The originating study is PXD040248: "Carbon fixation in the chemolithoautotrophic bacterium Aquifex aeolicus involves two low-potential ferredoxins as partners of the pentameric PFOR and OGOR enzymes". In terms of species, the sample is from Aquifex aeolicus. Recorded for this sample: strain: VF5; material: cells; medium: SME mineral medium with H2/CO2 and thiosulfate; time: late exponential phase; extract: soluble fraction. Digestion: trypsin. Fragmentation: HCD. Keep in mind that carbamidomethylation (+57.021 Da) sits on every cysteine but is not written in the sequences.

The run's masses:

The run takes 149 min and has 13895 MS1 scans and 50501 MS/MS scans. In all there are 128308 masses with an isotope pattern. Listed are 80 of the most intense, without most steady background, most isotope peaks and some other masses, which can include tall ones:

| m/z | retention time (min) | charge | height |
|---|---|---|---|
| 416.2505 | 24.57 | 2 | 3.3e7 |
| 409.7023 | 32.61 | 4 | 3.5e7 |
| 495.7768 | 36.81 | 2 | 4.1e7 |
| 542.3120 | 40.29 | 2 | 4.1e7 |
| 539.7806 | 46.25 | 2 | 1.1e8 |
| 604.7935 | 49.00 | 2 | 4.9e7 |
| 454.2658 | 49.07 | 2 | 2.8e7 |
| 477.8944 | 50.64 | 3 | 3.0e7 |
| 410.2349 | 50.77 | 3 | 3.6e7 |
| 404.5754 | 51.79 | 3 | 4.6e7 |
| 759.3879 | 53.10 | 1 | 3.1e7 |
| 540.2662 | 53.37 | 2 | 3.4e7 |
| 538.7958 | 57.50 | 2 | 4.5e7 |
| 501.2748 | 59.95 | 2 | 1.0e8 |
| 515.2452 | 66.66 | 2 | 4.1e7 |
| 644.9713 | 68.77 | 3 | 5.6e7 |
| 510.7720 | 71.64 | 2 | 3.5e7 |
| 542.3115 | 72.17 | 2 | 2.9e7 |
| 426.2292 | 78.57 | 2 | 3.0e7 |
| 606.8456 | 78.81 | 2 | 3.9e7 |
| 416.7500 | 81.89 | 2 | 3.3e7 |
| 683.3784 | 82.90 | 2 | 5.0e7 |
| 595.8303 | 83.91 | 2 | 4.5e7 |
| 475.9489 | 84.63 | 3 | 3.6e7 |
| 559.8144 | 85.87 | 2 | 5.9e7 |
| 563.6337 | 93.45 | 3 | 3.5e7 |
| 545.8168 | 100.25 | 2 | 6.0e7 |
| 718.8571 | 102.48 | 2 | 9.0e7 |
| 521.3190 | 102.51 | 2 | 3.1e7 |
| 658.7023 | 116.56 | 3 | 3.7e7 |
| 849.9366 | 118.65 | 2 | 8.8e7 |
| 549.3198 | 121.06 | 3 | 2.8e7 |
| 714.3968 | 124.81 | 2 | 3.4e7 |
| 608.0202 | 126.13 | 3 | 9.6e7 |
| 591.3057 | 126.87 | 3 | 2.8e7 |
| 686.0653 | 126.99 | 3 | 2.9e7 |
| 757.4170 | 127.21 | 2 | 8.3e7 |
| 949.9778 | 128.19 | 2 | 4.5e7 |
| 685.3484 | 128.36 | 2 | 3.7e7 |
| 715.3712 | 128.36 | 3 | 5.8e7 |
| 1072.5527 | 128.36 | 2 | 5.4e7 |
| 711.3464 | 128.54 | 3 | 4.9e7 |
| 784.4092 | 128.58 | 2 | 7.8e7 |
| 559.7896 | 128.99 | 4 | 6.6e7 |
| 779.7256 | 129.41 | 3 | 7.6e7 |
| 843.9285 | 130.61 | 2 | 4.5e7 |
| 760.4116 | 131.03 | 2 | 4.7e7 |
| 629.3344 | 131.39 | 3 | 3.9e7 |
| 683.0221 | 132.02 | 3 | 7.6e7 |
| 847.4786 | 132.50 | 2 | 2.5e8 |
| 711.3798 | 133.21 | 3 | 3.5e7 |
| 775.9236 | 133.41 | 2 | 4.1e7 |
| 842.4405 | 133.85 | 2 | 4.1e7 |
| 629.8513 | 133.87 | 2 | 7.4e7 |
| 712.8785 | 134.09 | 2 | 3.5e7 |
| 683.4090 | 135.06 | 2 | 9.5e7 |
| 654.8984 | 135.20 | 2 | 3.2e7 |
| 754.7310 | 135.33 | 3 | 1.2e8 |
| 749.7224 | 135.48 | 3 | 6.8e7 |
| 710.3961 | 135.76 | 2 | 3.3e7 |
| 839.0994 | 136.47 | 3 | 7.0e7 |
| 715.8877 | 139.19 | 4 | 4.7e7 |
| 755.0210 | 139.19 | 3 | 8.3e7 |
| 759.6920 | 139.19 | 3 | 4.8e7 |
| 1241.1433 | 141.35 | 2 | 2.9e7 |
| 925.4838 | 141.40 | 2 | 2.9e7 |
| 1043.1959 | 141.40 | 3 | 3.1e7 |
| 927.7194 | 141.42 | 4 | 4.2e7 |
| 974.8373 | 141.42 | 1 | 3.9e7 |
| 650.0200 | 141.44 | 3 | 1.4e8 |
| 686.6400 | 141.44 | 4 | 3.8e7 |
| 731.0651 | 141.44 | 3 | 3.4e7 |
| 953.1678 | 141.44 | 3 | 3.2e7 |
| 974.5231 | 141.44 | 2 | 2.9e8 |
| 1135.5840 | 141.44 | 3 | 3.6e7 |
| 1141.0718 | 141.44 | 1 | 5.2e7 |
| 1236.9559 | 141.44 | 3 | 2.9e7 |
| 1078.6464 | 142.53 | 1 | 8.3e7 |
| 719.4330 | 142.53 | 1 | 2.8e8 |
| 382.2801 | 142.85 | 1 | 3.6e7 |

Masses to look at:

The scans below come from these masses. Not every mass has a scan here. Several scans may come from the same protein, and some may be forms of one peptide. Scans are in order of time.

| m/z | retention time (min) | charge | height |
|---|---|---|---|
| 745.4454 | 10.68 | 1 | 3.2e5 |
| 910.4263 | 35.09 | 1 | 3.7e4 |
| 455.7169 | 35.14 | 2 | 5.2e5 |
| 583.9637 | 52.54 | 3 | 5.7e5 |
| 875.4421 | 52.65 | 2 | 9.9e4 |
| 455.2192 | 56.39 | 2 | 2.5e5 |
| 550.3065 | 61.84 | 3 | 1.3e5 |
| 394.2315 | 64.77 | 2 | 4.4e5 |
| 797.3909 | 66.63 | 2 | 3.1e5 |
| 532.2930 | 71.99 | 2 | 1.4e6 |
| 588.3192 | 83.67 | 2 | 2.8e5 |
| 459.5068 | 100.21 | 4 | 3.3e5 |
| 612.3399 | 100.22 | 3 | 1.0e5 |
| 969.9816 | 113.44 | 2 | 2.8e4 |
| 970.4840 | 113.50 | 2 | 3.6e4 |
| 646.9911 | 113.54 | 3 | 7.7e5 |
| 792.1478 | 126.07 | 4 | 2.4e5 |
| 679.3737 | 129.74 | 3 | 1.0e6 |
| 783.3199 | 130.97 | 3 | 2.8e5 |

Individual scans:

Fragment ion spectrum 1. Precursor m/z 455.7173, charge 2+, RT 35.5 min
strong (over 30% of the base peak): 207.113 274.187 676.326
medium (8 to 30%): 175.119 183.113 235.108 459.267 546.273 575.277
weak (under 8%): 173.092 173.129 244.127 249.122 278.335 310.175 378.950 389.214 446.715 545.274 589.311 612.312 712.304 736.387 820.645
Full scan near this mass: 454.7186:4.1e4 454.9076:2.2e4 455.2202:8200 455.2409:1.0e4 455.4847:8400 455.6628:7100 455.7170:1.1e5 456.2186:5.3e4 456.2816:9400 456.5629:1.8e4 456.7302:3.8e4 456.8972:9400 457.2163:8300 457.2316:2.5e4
Peptide: SFTGEDVR
Est. probability: 0.99
Source protein: Type 2 topoisomerase subunit B (gyrB, O67137)
Identified fragments: {"175.119": "y1+ +R", "274.187": "y2+ +V", "389.214": "y3+ +D", "575.277": "y5+ +GE", "676.326": "y6+ +T", "235.108": "b2+ +SF", "207.113": "a2+", "446.715": "parent-H2O++", "249.122": "internal FT"}

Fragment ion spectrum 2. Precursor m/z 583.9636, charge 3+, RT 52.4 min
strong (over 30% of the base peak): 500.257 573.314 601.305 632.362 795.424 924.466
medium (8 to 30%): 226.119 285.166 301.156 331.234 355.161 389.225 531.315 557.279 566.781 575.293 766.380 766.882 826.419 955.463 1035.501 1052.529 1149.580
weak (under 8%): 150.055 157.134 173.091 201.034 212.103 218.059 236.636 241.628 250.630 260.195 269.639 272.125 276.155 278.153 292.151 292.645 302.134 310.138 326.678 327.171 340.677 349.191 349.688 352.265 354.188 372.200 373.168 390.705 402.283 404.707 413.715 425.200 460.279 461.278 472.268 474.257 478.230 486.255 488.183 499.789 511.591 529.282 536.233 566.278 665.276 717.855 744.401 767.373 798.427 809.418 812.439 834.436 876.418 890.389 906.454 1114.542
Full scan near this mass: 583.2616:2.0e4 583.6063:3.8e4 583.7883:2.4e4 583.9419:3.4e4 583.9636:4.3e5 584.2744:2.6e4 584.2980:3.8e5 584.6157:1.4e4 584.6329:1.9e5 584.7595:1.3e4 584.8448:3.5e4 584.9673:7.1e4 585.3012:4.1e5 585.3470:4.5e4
Peptide: RQSQTPQEYTAEAIK
Est. probability: 0.99
Source protein: Type 2 topoisomerase subunit B (gyrB, O67137)
Identified fragments: {"260.195": "y2+ +IK", "331.234": "y3+ +A", "460.279": "y4+ +E", "531.315": "y5+ +A", "632.362": "y6+ +T", "795.424": "y7+ +Y", "924.466": "y8+ +E", "1052.529": "y9+ +Q", "1149.580": "y10+ +P", "575.293": "y10++", "285.166": "b2+ +RQ", "372.200": "b3+ +S", "500.257": "b4+ +Q", "250.630": "b4++", "601.305": "b5+ +T", "301.156": "b5++", "349.688": "b6++ +P", "826.419": "b7+ +Q", "413.715": "b7++", "955.463": "b8+ +E", "478.230": "b8++", "906.454": "y8-H2O+", "1035.501": "y9-NH3+", "566.781": "y10-NH3++", "354.188": "b3-H2O+", "241.628": "b4-H2O++", "292.151": "b5-H2O++", "292.645": "b5-NH3++", "340.677": "b6-H2O++", "404.707": "b7-H2O++", "573.314": "a5+", "798.427": "a7+", "173.091": "internal TA", "226.119": "internal PQ", "272.125": "internal AEA", "302.134": "internal TAE", "355.161": "internal PQE"}

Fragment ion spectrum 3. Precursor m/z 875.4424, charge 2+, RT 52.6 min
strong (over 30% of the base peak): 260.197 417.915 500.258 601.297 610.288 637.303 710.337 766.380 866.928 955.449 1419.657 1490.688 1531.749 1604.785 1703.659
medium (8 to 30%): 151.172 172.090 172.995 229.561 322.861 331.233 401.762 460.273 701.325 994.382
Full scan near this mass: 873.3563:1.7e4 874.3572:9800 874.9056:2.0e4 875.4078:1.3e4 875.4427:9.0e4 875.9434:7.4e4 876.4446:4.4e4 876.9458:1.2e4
The same neutral mass as scan 2, in a different charge state and at about the same time. Recurring here: scan 2's b4+, b5+, b8+, y2+, y3+ and y4+.
Peptide: RQSQTPQEYTAEAIK
Est. probability: 0.99
Source protein: Type 2 topoisomerase subunit B (gyrB, O67137)
Identified fragments: {"260.197": "y2+ +IK", "331.233": "y3+ +A", "460.273": "y4+ +E", "500.258": "b4+", "601.297": "b5+ +T", "955.449": "b8+ +PQE", "610.288": "b10++ +YT", "1419.657": "b12+ +AE", "710.337": "b12++", "1490.688": "b13+ +A", "637.303": "b11-NH3++", "701.325": "b12-H2O++", "866.928": "parent-NH3++"}

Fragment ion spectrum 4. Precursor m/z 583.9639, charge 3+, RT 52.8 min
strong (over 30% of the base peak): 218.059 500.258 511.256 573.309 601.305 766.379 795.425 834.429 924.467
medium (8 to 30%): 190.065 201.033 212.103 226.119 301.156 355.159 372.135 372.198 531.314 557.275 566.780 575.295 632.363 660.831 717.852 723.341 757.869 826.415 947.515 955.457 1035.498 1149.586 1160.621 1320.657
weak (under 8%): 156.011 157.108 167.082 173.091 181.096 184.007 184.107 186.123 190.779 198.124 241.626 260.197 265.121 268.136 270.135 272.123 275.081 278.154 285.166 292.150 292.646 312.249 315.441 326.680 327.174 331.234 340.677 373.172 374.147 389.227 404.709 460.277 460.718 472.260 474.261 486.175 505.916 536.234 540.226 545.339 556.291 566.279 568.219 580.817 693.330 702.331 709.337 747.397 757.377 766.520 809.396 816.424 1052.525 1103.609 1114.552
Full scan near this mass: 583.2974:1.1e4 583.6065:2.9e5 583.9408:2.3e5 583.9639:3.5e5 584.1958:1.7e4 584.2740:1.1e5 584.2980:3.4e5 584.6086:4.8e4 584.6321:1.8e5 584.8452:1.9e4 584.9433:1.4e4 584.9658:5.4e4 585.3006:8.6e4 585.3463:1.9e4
Same neutral mass as scan 3, at another charge and at about the same time. Recurring here: scan 3's b4+, b5+, b8+, y2+, y3+ and y4+.
Peptide: RQSQTPQEYTAEAIK
Est. probability: 0.99
Source protein: Type 2 topoisomerase subunit B (gyrB, O67137)
Identified fragments: {"260.197": "y2+ +IK", "331.234": "y3+ +A", "460.277": "y4+ +E", "531.314": "y5+ +A", "632.363": "y6+ +T", "795.425": "y7+ +Y", "924.467": "y8+ +E", "1052.525": "y9+ +Q", "1149.586": "y10+ +P", "575.295": "y10++", "285.166": "b2+ +RQ", "372.198": "b3+ +S", "500.258": "b4+ +Q", "601.305": "b5+ +T", "301.156": "b5++", "826.415": "b7+ +PQ", "955.457": "b8+ +E", "1035.498": "y9-NH3+", "566.780": "y10-NH3++", "241.626": "b4-H2O++", "292.150": "b5-H2O++", "292.646": "b5-NH3++", "340.677": "b6-H2O++", "809.396": "b7-NH3+", "404.709": "b7-H2O++", "472.260": "a4+", "573.309": "a5+", "272.123": "internal AEA", "355.159": "internal PQE", "373.172": "internal TAEA"}
Probably co-isolated: GCPNCGGVISSDRLEK/3 at m/z 583.61, with b2+ 218.059, y4+ 545.339, y6+ 747.397, y7+ 834.429, y8+ 947.515, y10+ 1103.609, y11+ 1160.621, y12+ 1320.657

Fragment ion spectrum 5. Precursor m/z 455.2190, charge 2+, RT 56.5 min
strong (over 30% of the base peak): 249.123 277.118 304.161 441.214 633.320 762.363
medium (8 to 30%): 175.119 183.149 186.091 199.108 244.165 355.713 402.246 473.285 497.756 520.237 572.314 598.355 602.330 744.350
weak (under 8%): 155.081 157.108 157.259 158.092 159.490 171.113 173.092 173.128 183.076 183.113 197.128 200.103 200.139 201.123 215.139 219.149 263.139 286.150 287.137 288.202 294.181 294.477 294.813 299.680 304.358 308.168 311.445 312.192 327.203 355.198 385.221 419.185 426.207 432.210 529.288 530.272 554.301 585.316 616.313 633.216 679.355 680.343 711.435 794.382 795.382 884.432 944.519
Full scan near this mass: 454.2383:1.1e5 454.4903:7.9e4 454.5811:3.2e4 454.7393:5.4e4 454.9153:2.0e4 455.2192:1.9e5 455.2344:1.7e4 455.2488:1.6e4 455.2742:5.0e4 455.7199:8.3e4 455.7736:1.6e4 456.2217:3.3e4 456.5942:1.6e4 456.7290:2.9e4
Peptide: FELTDER
Est. probability: 0.99
Source protein: Type 2 topoisomerase subunit B (gyrB, O67137)
Identified fragments: {"175.119": "y1+ +R", "304.161": "y2+ +E", "419.185": "y3+ +D", "520.237": "y4+ +T", "633.320": "y5+ +L", "762.363": "y6+ +E", "277.118": "b2+ +FE", "157.108": "y1-H2O+", "158.092": "y1-NH3+", "286.150": "y2-H2O+", "287.137": "y2-NH3+", "744.350": "y6-H2O+", "249.123": "a2+", "197.128": "internal LT-H2O", "215.139": "internal LT"}

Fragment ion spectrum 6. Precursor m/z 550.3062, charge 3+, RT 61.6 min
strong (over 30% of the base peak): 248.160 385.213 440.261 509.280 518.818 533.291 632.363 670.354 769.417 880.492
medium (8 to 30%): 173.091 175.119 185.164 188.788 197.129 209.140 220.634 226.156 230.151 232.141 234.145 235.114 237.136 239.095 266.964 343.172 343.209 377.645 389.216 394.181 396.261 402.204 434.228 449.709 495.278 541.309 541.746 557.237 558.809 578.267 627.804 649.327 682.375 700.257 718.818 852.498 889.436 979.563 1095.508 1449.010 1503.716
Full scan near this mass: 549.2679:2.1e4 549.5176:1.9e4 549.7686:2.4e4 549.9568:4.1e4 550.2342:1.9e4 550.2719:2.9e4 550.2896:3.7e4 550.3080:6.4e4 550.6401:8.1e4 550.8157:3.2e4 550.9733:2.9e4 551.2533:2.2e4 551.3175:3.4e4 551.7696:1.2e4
Peptide: RGEVVEPLHVVGETK
Est. probability: 0.99
Source protein: Type 2 topoisomerase subunit B (gyrB, O67137)
Identified fragments: {"248.160": "y2+ +TK", "434.228": "y4+ +GE", "533.291": "y5+ +V", "632.363": "y6+ +V", "769.417": "y7+ +H", "385.213": "y7++", "979.563": "y9+ +PL", "343.172": "b3+ +RGE", "541.309": "b5+ +VV", "670.354": "b6+ +E", "880.492": "b8+ +PL", "509.280": "b9++ +H", "558.809": "b10++ +V", "230.151": "y2-H2O+", "852.498": "a8+", "209.140": "internal HV-CO", "237.136": "internal HV"}

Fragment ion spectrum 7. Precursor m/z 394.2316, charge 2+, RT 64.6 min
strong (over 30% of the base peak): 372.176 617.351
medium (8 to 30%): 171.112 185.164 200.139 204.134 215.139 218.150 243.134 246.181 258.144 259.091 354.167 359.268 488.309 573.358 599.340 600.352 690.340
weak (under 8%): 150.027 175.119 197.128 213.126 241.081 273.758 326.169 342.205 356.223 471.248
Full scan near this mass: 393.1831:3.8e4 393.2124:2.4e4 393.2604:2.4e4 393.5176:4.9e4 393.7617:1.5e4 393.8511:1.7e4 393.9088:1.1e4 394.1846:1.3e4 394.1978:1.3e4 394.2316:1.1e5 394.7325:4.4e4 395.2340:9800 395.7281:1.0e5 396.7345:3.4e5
Peptide: GIEELVK
Est. probability: 0.95
Source protein: Type 2 topoisomerase subunit B (gyrB, O67137)
Identified fragments: {"246.181": "y2+ +VK", "359.268": "y3+ +L", "488.309": "y4+ +E", "617.351": "y5+ +E", "171.112": "b2+ +GI", "599.340": "y5-H2O+", "215.139": "internal IE-CO", "241.081": "internal EE-H2O", "243.134": "internal IE", "259.091": "internal EE", "342.205": "internal ELV", "354.167": "internal IEE-H2O", "372.176": "internal IEE", "471.248": "internal EELV"}

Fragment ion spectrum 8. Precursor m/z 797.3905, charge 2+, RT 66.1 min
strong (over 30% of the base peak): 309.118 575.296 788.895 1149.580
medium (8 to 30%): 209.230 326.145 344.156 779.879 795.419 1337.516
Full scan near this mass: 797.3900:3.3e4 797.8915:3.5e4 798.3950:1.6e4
Relative to scan 2, this peptide measures about 156.10 Da lighter. Shared peaks include scan 2's y7+, y10+ and y10++. Shifted by that mass: scan 2's b4+ to 344.156 (b3+ here).
Peptide: QSQTPQEYTAEAIK
Est. probability: 0.60
Source protein: Type 2 topoisomerase subunit B (gyrB, O67137), if the peptide is right
Identified fragments: {"795.419": "y7+", "1149.580": "y10+ +PQE", "575.296": "y10++", "344.156": "b3+ +QSQ", "326.145": "b3-H2O+"}

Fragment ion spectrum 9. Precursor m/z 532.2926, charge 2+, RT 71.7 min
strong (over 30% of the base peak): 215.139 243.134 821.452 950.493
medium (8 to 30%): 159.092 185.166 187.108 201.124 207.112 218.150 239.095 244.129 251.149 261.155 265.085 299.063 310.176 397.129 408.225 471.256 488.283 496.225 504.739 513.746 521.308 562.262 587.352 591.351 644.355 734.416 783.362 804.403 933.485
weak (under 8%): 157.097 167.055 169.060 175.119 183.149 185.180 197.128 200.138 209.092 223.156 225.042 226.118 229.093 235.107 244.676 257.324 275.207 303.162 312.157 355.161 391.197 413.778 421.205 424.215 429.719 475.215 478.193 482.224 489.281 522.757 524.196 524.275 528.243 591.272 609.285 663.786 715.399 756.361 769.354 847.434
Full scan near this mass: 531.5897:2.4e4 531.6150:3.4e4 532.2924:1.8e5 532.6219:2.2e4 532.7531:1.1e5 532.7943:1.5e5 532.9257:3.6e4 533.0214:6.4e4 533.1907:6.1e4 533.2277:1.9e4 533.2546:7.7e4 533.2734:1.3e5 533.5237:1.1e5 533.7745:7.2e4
Peptide: IESFVNNIK
Est. probability: 0.98
Source protein: Type 2 topoisomerase subunit B (gyrB, O67137)
Identified fragments: {"488.283": "y4+", "587.352": "y5+ +V", "734.416": "y6+ +F", "821.452": "y7+ +S", "950.493": "y8+ +E", "243.134": "b2+ +IE", "471.256": "y4-NH3+", "312.157": "b3-H2O+", "215.139": "a2+", "207.112": "internal SF-CO", "229.093": "internal NN", "235.107": "internal SF"}

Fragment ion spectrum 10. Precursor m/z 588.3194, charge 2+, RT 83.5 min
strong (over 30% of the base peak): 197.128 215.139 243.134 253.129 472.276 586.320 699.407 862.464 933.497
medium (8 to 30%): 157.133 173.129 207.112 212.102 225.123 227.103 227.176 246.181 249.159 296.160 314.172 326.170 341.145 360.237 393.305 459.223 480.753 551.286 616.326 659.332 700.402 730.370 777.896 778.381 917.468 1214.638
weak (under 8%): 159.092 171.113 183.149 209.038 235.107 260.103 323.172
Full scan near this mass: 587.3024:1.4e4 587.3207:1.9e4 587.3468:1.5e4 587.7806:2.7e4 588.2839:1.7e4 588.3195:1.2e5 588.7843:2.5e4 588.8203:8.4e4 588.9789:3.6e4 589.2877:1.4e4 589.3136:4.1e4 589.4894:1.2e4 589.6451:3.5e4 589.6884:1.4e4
Peptide: ELAYLNPEVK
Est. probability: 0.99
Source protein: Type 2 topoisomerase subunit B (gyrB, O67137)
Identified fragments: {"246.181": "y2+ +VK", "472.276": "y4+ +PE", "586.320": "y5+ +N", "699.407": "y6+ +L", "862.464": "y7+ +Y", "933.497": "y8+ +A", "243.134": "b2+ +EL", "314.172": "b3+ +A", "225.123": "b2-H2O+", "296.160": "b3-H2O+", "459.223": "b4-H2O+", "215.139": "a2+", "207.112": "internal AY-CO", "212.102": "internal NP", "227.103": "internal PE", "235.107": "internal AY", "326.170": "internal PEV", "341.145": "internal NPE"}

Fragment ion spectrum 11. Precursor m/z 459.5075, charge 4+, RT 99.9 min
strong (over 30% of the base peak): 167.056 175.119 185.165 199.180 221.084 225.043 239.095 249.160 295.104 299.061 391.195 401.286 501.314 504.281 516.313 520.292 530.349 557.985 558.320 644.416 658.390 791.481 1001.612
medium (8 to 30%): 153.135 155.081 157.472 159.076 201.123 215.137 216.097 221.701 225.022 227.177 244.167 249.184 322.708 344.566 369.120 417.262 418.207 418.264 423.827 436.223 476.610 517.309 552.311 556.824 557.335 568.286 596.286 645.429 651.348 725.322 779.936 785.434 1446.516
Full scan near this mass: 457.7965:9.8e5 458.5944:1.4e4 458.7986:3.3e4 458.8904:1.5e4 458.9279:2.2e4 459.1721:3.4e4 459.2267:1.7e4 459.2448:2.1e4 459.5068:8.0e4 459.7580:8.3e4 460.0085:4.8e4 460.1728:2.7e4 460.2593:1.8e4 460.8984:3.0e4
Peptide: YLNEGKEPLFKDIIR
Est. probability: 0.99
Source protein: Type 2 topoisomerase subunit B (gyrB, O67137)
Identified fragments: {"175.119": "y1+ +R", "401.286": "y3+ +II", "516.313": "y4+ +D", "644.416": "y5+ +K", "322.708": "y5++", "791.481": "y6+ +F", "1001.612": "y8+ +PL", "501.314": "y8++", "658.390": "y11++ +GKE", "779.936": "y13++ +NE", "520.292": "y13+++", "557.985": "y14+++ +L", "391.195": "b3+ +YLN", "556.824": "y9-H2O++", "651.348": "b11-H2O++", "249.160": "a2+", "504.281": "internal LFKD", "558.320": "y14+++ 13C"}

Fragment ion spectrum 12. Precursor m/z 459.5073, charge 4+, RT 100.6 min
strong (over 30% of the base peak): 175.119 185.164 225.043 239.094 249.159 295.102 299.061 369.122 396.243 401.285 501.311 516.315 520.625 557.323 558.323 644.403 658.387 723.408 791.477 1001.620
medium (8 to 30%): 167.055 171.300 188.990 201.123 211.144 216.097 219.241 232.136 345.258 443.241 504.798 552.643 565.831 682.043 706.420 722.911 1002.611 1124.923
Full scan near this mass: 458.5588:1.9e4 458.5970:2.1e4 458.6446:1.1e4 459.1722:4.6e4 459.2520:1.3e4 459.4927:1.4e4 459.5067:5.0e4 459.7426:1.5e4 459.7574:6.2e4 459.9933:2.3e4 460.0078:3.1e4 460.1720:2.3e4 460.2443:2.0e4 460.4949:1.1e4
Same precursor as scan 11. The peaks in common include that scan's y1+, y3+, y4+, y5+, y6+, y8+, y8++ and y11++.
Peptide: YLNEGKEPLFKDIIR
Est. probability: 0.99
Source protein: Type 2 topoisomerase subunit B (gyrB, O67137)
Identified fragments: {"175.119": "y1+ +R", "401.285": "y3+ +II", "516.315": "y4+ +D", "644.403": "y5+ +K", "791.477": "y6+ +F", "396.243": "y6++", "1001.620": "y8+ +PL", "501.311": "y8++", "565.831": "y9++ +E", "658.387": "y11++ +GK", "722.911": "y12++ +E", "557.323": "y9-NH3++", "249.159": "a2+", "723.408": "y12++ 13C"}

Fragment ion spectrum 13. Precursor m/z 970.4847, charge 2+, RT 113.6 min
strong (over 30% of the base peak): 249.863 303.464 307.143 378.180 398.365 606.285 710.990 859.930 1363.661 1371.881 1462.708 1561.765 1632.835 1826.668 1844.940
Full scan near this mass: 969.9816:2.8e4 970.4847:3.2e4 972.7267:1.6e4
Peptide: SFTGEDVREGLTAVVACK with an M+1 precursor
Est. probability: 0.60
Source protein: Type 2 topoisomerase subunit B (gyrB, O67137), if the peptide is right
Identified fragments: {"307.143": "y2+ +CK", "378.180": "y3+ +A", "1363.661": "b13+", "1462.708": "b14+ +V", "1561.765": "b15+ +V", "1632.835": "b16+ +A"}

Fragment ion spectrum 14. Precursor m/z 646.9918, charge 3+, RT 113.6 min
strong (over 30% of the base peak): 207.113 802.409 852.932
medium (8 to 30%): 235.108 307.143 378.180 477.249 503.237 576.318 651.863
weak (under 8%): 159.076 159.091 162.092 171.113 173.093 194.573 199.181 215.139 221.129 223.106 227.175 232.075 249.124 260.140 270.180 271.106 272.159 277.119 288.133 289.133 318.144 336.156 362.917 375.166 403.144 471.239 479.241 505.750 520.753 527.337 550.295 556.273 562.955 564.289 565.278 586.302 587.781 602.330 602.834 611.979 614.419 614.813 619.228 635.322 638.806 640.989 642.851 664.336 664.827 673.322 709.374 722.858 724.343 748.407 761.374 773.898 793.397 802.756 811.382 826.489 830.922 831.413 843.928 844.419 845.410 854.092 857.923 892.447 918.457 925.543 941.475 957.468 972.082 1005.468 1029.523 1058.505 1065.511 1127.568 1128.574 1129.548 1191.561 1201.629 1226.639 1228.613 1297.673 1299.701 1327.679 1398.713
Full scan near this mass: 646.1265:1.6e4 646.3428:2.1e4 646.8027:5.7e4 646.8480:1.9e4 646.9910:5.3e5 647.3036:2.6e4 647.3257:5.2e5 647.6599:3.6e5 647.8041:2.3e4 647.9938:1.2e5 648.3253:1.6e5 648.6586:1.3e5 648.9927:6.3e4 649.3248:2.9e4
Peptide: SFTGEDVREGLTAVVACK
Est. probability: 0.99
Source protein: Type 2 topoisomerase subunit B (gyrB, O67137)
Identified fragments: {"307.143": "y2+ +CK", "378.180": "y3+ +A", "477.249": "y4+ +V", "576.318": "y5+ +V", "748.407": "y7+ +TA", "602.330": "y11++", "651.863": "y12++ +V", "709.374": "y13++ +D", "773.898": "y14++ +E", "802.409": "y15++ +G", "852.932": "y16++ +T", "235.108": "b2+ +SF", "336.156": "b3+ +T", "1191.561": "b11+", "289.133": "y2-H2O+", "793.397": "y15-H2O++", "843.928": "y16-H2O++", "844.419": "y16-NH3++", "318.144": "b3-H2O+", "375.166": "b4-H2O+", "673.322": "b13-H2O++", "722.858": "b14-H2O++", "207.113": "a2+", "640.989": "parent-H2O+++", "159.076": "internal TG", "171.113": "internal GL", "173.093": "internal TA", "215.139": "internal LT", "221.129": "internal FT-CO", "232.075": "internal AC", "249.124": "internal FT", "270.180": "internal AVV", "272.159": "internal GLT", "403.144": "internal TGED", "602.834": "y11++ 13C"}

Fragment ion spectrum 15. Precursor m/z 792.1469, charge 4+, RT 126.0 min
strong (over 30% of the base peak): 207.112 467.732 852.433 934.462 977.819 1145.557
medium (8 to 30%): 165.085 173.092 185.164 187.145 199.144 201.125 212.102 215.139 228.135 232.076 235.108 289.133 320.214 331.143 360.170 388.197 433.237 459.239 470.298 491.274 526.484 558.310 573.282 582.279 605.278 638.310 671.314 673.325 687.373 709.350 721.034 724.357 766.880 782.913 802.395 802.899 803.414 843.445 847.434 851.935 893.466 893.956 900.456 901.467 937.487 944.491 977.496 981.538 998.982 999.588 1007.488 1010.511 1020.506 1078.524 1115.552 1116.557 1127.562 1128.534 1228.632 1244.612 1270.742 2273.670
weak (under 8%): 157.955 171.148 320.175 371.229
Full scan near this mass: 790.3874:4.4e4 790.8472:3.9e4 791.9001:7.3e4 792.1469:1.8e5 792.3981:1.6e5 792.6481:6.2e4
Peptide: SFTGEDVREGLTAVVACKVPNPQFEGQTK with an M+1 precursor
Est. probability: 0.90
Source protein: Type 2 topoisomerase subunit B (gyrB, O67137)
Identified fragments: {"433.237": "y4+", "709.350": "y6+ +FE", "934.462": "y8+ +PQ", "467.732": "y8++", "1145.557": "y10+ +PN", "573.282": "y10++", "1244.612": "y11+ +V", "766.880": "y13++ +CK", "802.395": "y14++ +A", "851.935": "y15++ +V", "901.467": "y16++ +V", "843.445": "y23+++", "977.496": "y27+++", "235.108": "b2+ +SF", "1010.511": "b19++", "1228.632": "b23++", "1127.562": "y10-H2O+", "1128.534": "y10-NH3+", "673.325": "b13-H2O++", "207.112": "a2+", "171.148": "internal VV-CO", "173.092": "internal TA", "187.145": "internal LT-CO", "199.144": "internal VV", "212.102": "internal PN", "215.139": "internal LT", "232.076": "internal AC", "289.133": "internal CK", "331.143": "internal VAC", "360.170": "internal ACK", "371.229": "internal TAVV", "459.239": "internal VACK", "802.899": "y14++ 13C", "852.433": "y15++ 13C"}

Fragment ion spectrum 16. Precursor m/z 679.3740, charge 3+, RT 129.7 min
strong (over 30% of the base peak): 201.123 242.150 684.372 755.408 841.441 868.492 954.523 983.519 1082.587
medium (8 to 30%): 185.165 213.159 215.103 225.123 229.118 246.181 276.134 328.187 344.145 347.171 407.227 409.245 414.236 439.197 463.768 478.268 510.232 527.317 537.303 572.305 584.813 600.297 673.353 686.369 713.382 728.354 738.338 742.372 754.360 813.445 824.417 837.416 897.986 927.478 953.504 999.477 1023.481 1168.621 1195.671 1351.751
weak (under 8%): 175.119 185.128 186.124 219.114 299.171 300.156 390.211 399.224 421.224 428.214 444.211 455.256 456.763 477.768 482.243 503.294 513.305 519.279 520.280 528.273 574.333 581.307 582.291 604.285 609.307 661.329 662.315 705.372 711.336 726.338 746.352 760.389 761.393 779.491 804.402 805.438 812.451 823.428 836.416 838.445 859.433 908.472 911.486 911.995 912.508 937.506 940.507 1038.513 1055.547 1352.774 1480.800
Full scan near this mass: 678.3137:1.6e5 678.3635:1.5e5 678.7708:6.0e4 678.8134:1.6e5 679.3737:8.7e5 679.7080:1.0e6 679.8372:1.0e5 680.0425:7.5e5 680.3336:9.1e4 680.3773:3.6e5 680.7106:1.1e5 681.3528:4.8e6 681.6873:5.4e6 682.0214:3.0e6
Peptide: IQGEKEGVIVDIAFQYVK
Est. probability: 0.99
Source protein: Type 2 topoisomerase subunit B (gyrB, O67137)
Identified fragments: {"246.181": "y2+ +VK", "409.245": "y3+ +Y", "537.303": "y4+ +Q", "684.372": "y5+ +F", "755.408": "y6+ +A", "868.492": "y7+ +I", "983.519": "y8+ +D", "1082.587": "y9+ +V", "1195.671": "y10+ +I", "1351.751": "y12+ +GV", "1480.800": "y13+ +E", "897.986": "y16++ +GEK", "242.150": "b2+ +IQ", "299.171": "b3+ +G", "428.214": "b4+ +E", "742.372": "b7+ +KEG", "841.441": "b8+ +V", "421.224": "b8++", "954.523": "b9+ +I", "477.768": "b9++", "1168.621": "b11+ +VD", "584.813": "b11++", "520.280": "y4-NH3+", "953.504": "y17-NH3++", "225.123": "b2-NH3+", "823.428": "b8-H2O+", "824.417": "b8-NH3+", "937.506": "b9-NH3+", "805.438": "b15-H2O++", "813.445": "a8+", "185.128": "internal IA", "185.165": "internal VI-CO", "201.123": "internal DI-CO", "213.159": "internal VI", "215.103": "internal VD", "219.114": "internal AF", "229.118": "internal DI", "276.134": "internal FQ", "300.156": "internal DIA", "328.187": "internal IVD", "347.171": "internal AFQ", "399.224": "internal EGVI", "414.236": "internal KEGV", "439.197": "internal FQY", "444.211": "internal GEKE", "510.232": "internal AFQY"}

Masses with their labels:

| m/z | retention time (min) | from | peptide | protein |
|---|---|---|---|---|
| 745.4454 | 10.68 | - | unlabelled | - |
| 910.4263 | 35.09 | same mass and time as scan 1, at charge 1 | SFTGEDVR | gyrB |
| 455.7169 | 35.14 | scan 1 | SFTGEDVR | gyrB |
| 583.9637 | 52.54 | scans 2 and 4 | RQSQTPQEYTAEAIK | gyrB |
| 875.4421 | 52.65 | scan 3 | RQSQTPQEYTAEAIK | gyrB |
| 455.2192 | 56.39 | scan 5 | FELTDER | gyrB |
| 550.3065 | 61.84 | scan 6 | RGEVVEPLHVVGETK | gyrB |
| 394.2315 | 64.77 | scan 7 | GIEELVK | gyrB |
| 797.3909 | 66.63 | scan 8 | QSQTPQEYTAEAIK (uncertain) | gyrB, if the peptide is right |
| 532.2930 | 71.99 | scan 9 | IESFVNNIK | gyrB |
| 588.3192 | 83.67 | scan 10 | ELAYLNPEVK | gyrB |
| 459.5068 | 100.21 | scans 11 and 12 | YLNEGKEPLFKDIIR | gyrB |
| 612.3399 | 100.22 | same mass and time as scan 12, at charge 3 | YLNEGKEPLFKDIIR | gyrB |
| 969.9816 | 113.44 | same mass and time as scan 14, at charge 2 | SFTGEDVREGLTAVVACK | gyrB |
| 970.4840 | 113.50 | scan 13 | SFTGEDVREGLTAVVACK with an M+1 precursor (uncertain) | gyrB, if the peptide is right |
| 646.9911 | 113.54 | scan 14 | SFTGEDVREGLTAVVACK | gyrB |
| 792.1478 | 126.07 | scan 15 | SFTGEDVREGLTAVVACKVPNPQFEGQTK with an M+1 precursor | gyrB |
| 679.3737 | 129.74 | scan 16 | IQGEKEGVIVDIAFQYVK | gyrB |
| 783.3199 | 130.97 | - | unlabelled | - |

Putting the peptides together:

- Scans 1, 2, 3, 4, 5, 6, 7, 9, 10, 11, 12, 14, 15 and 16: 11 peptides of Type 2 topoisomerase subunit B (gyrB, O67137). These scans cover residues 4-18, 153-167, 198-214, 226-265, 271-279 and 314-342 of its 792 residues. Scans 8 and 13 may belong here too.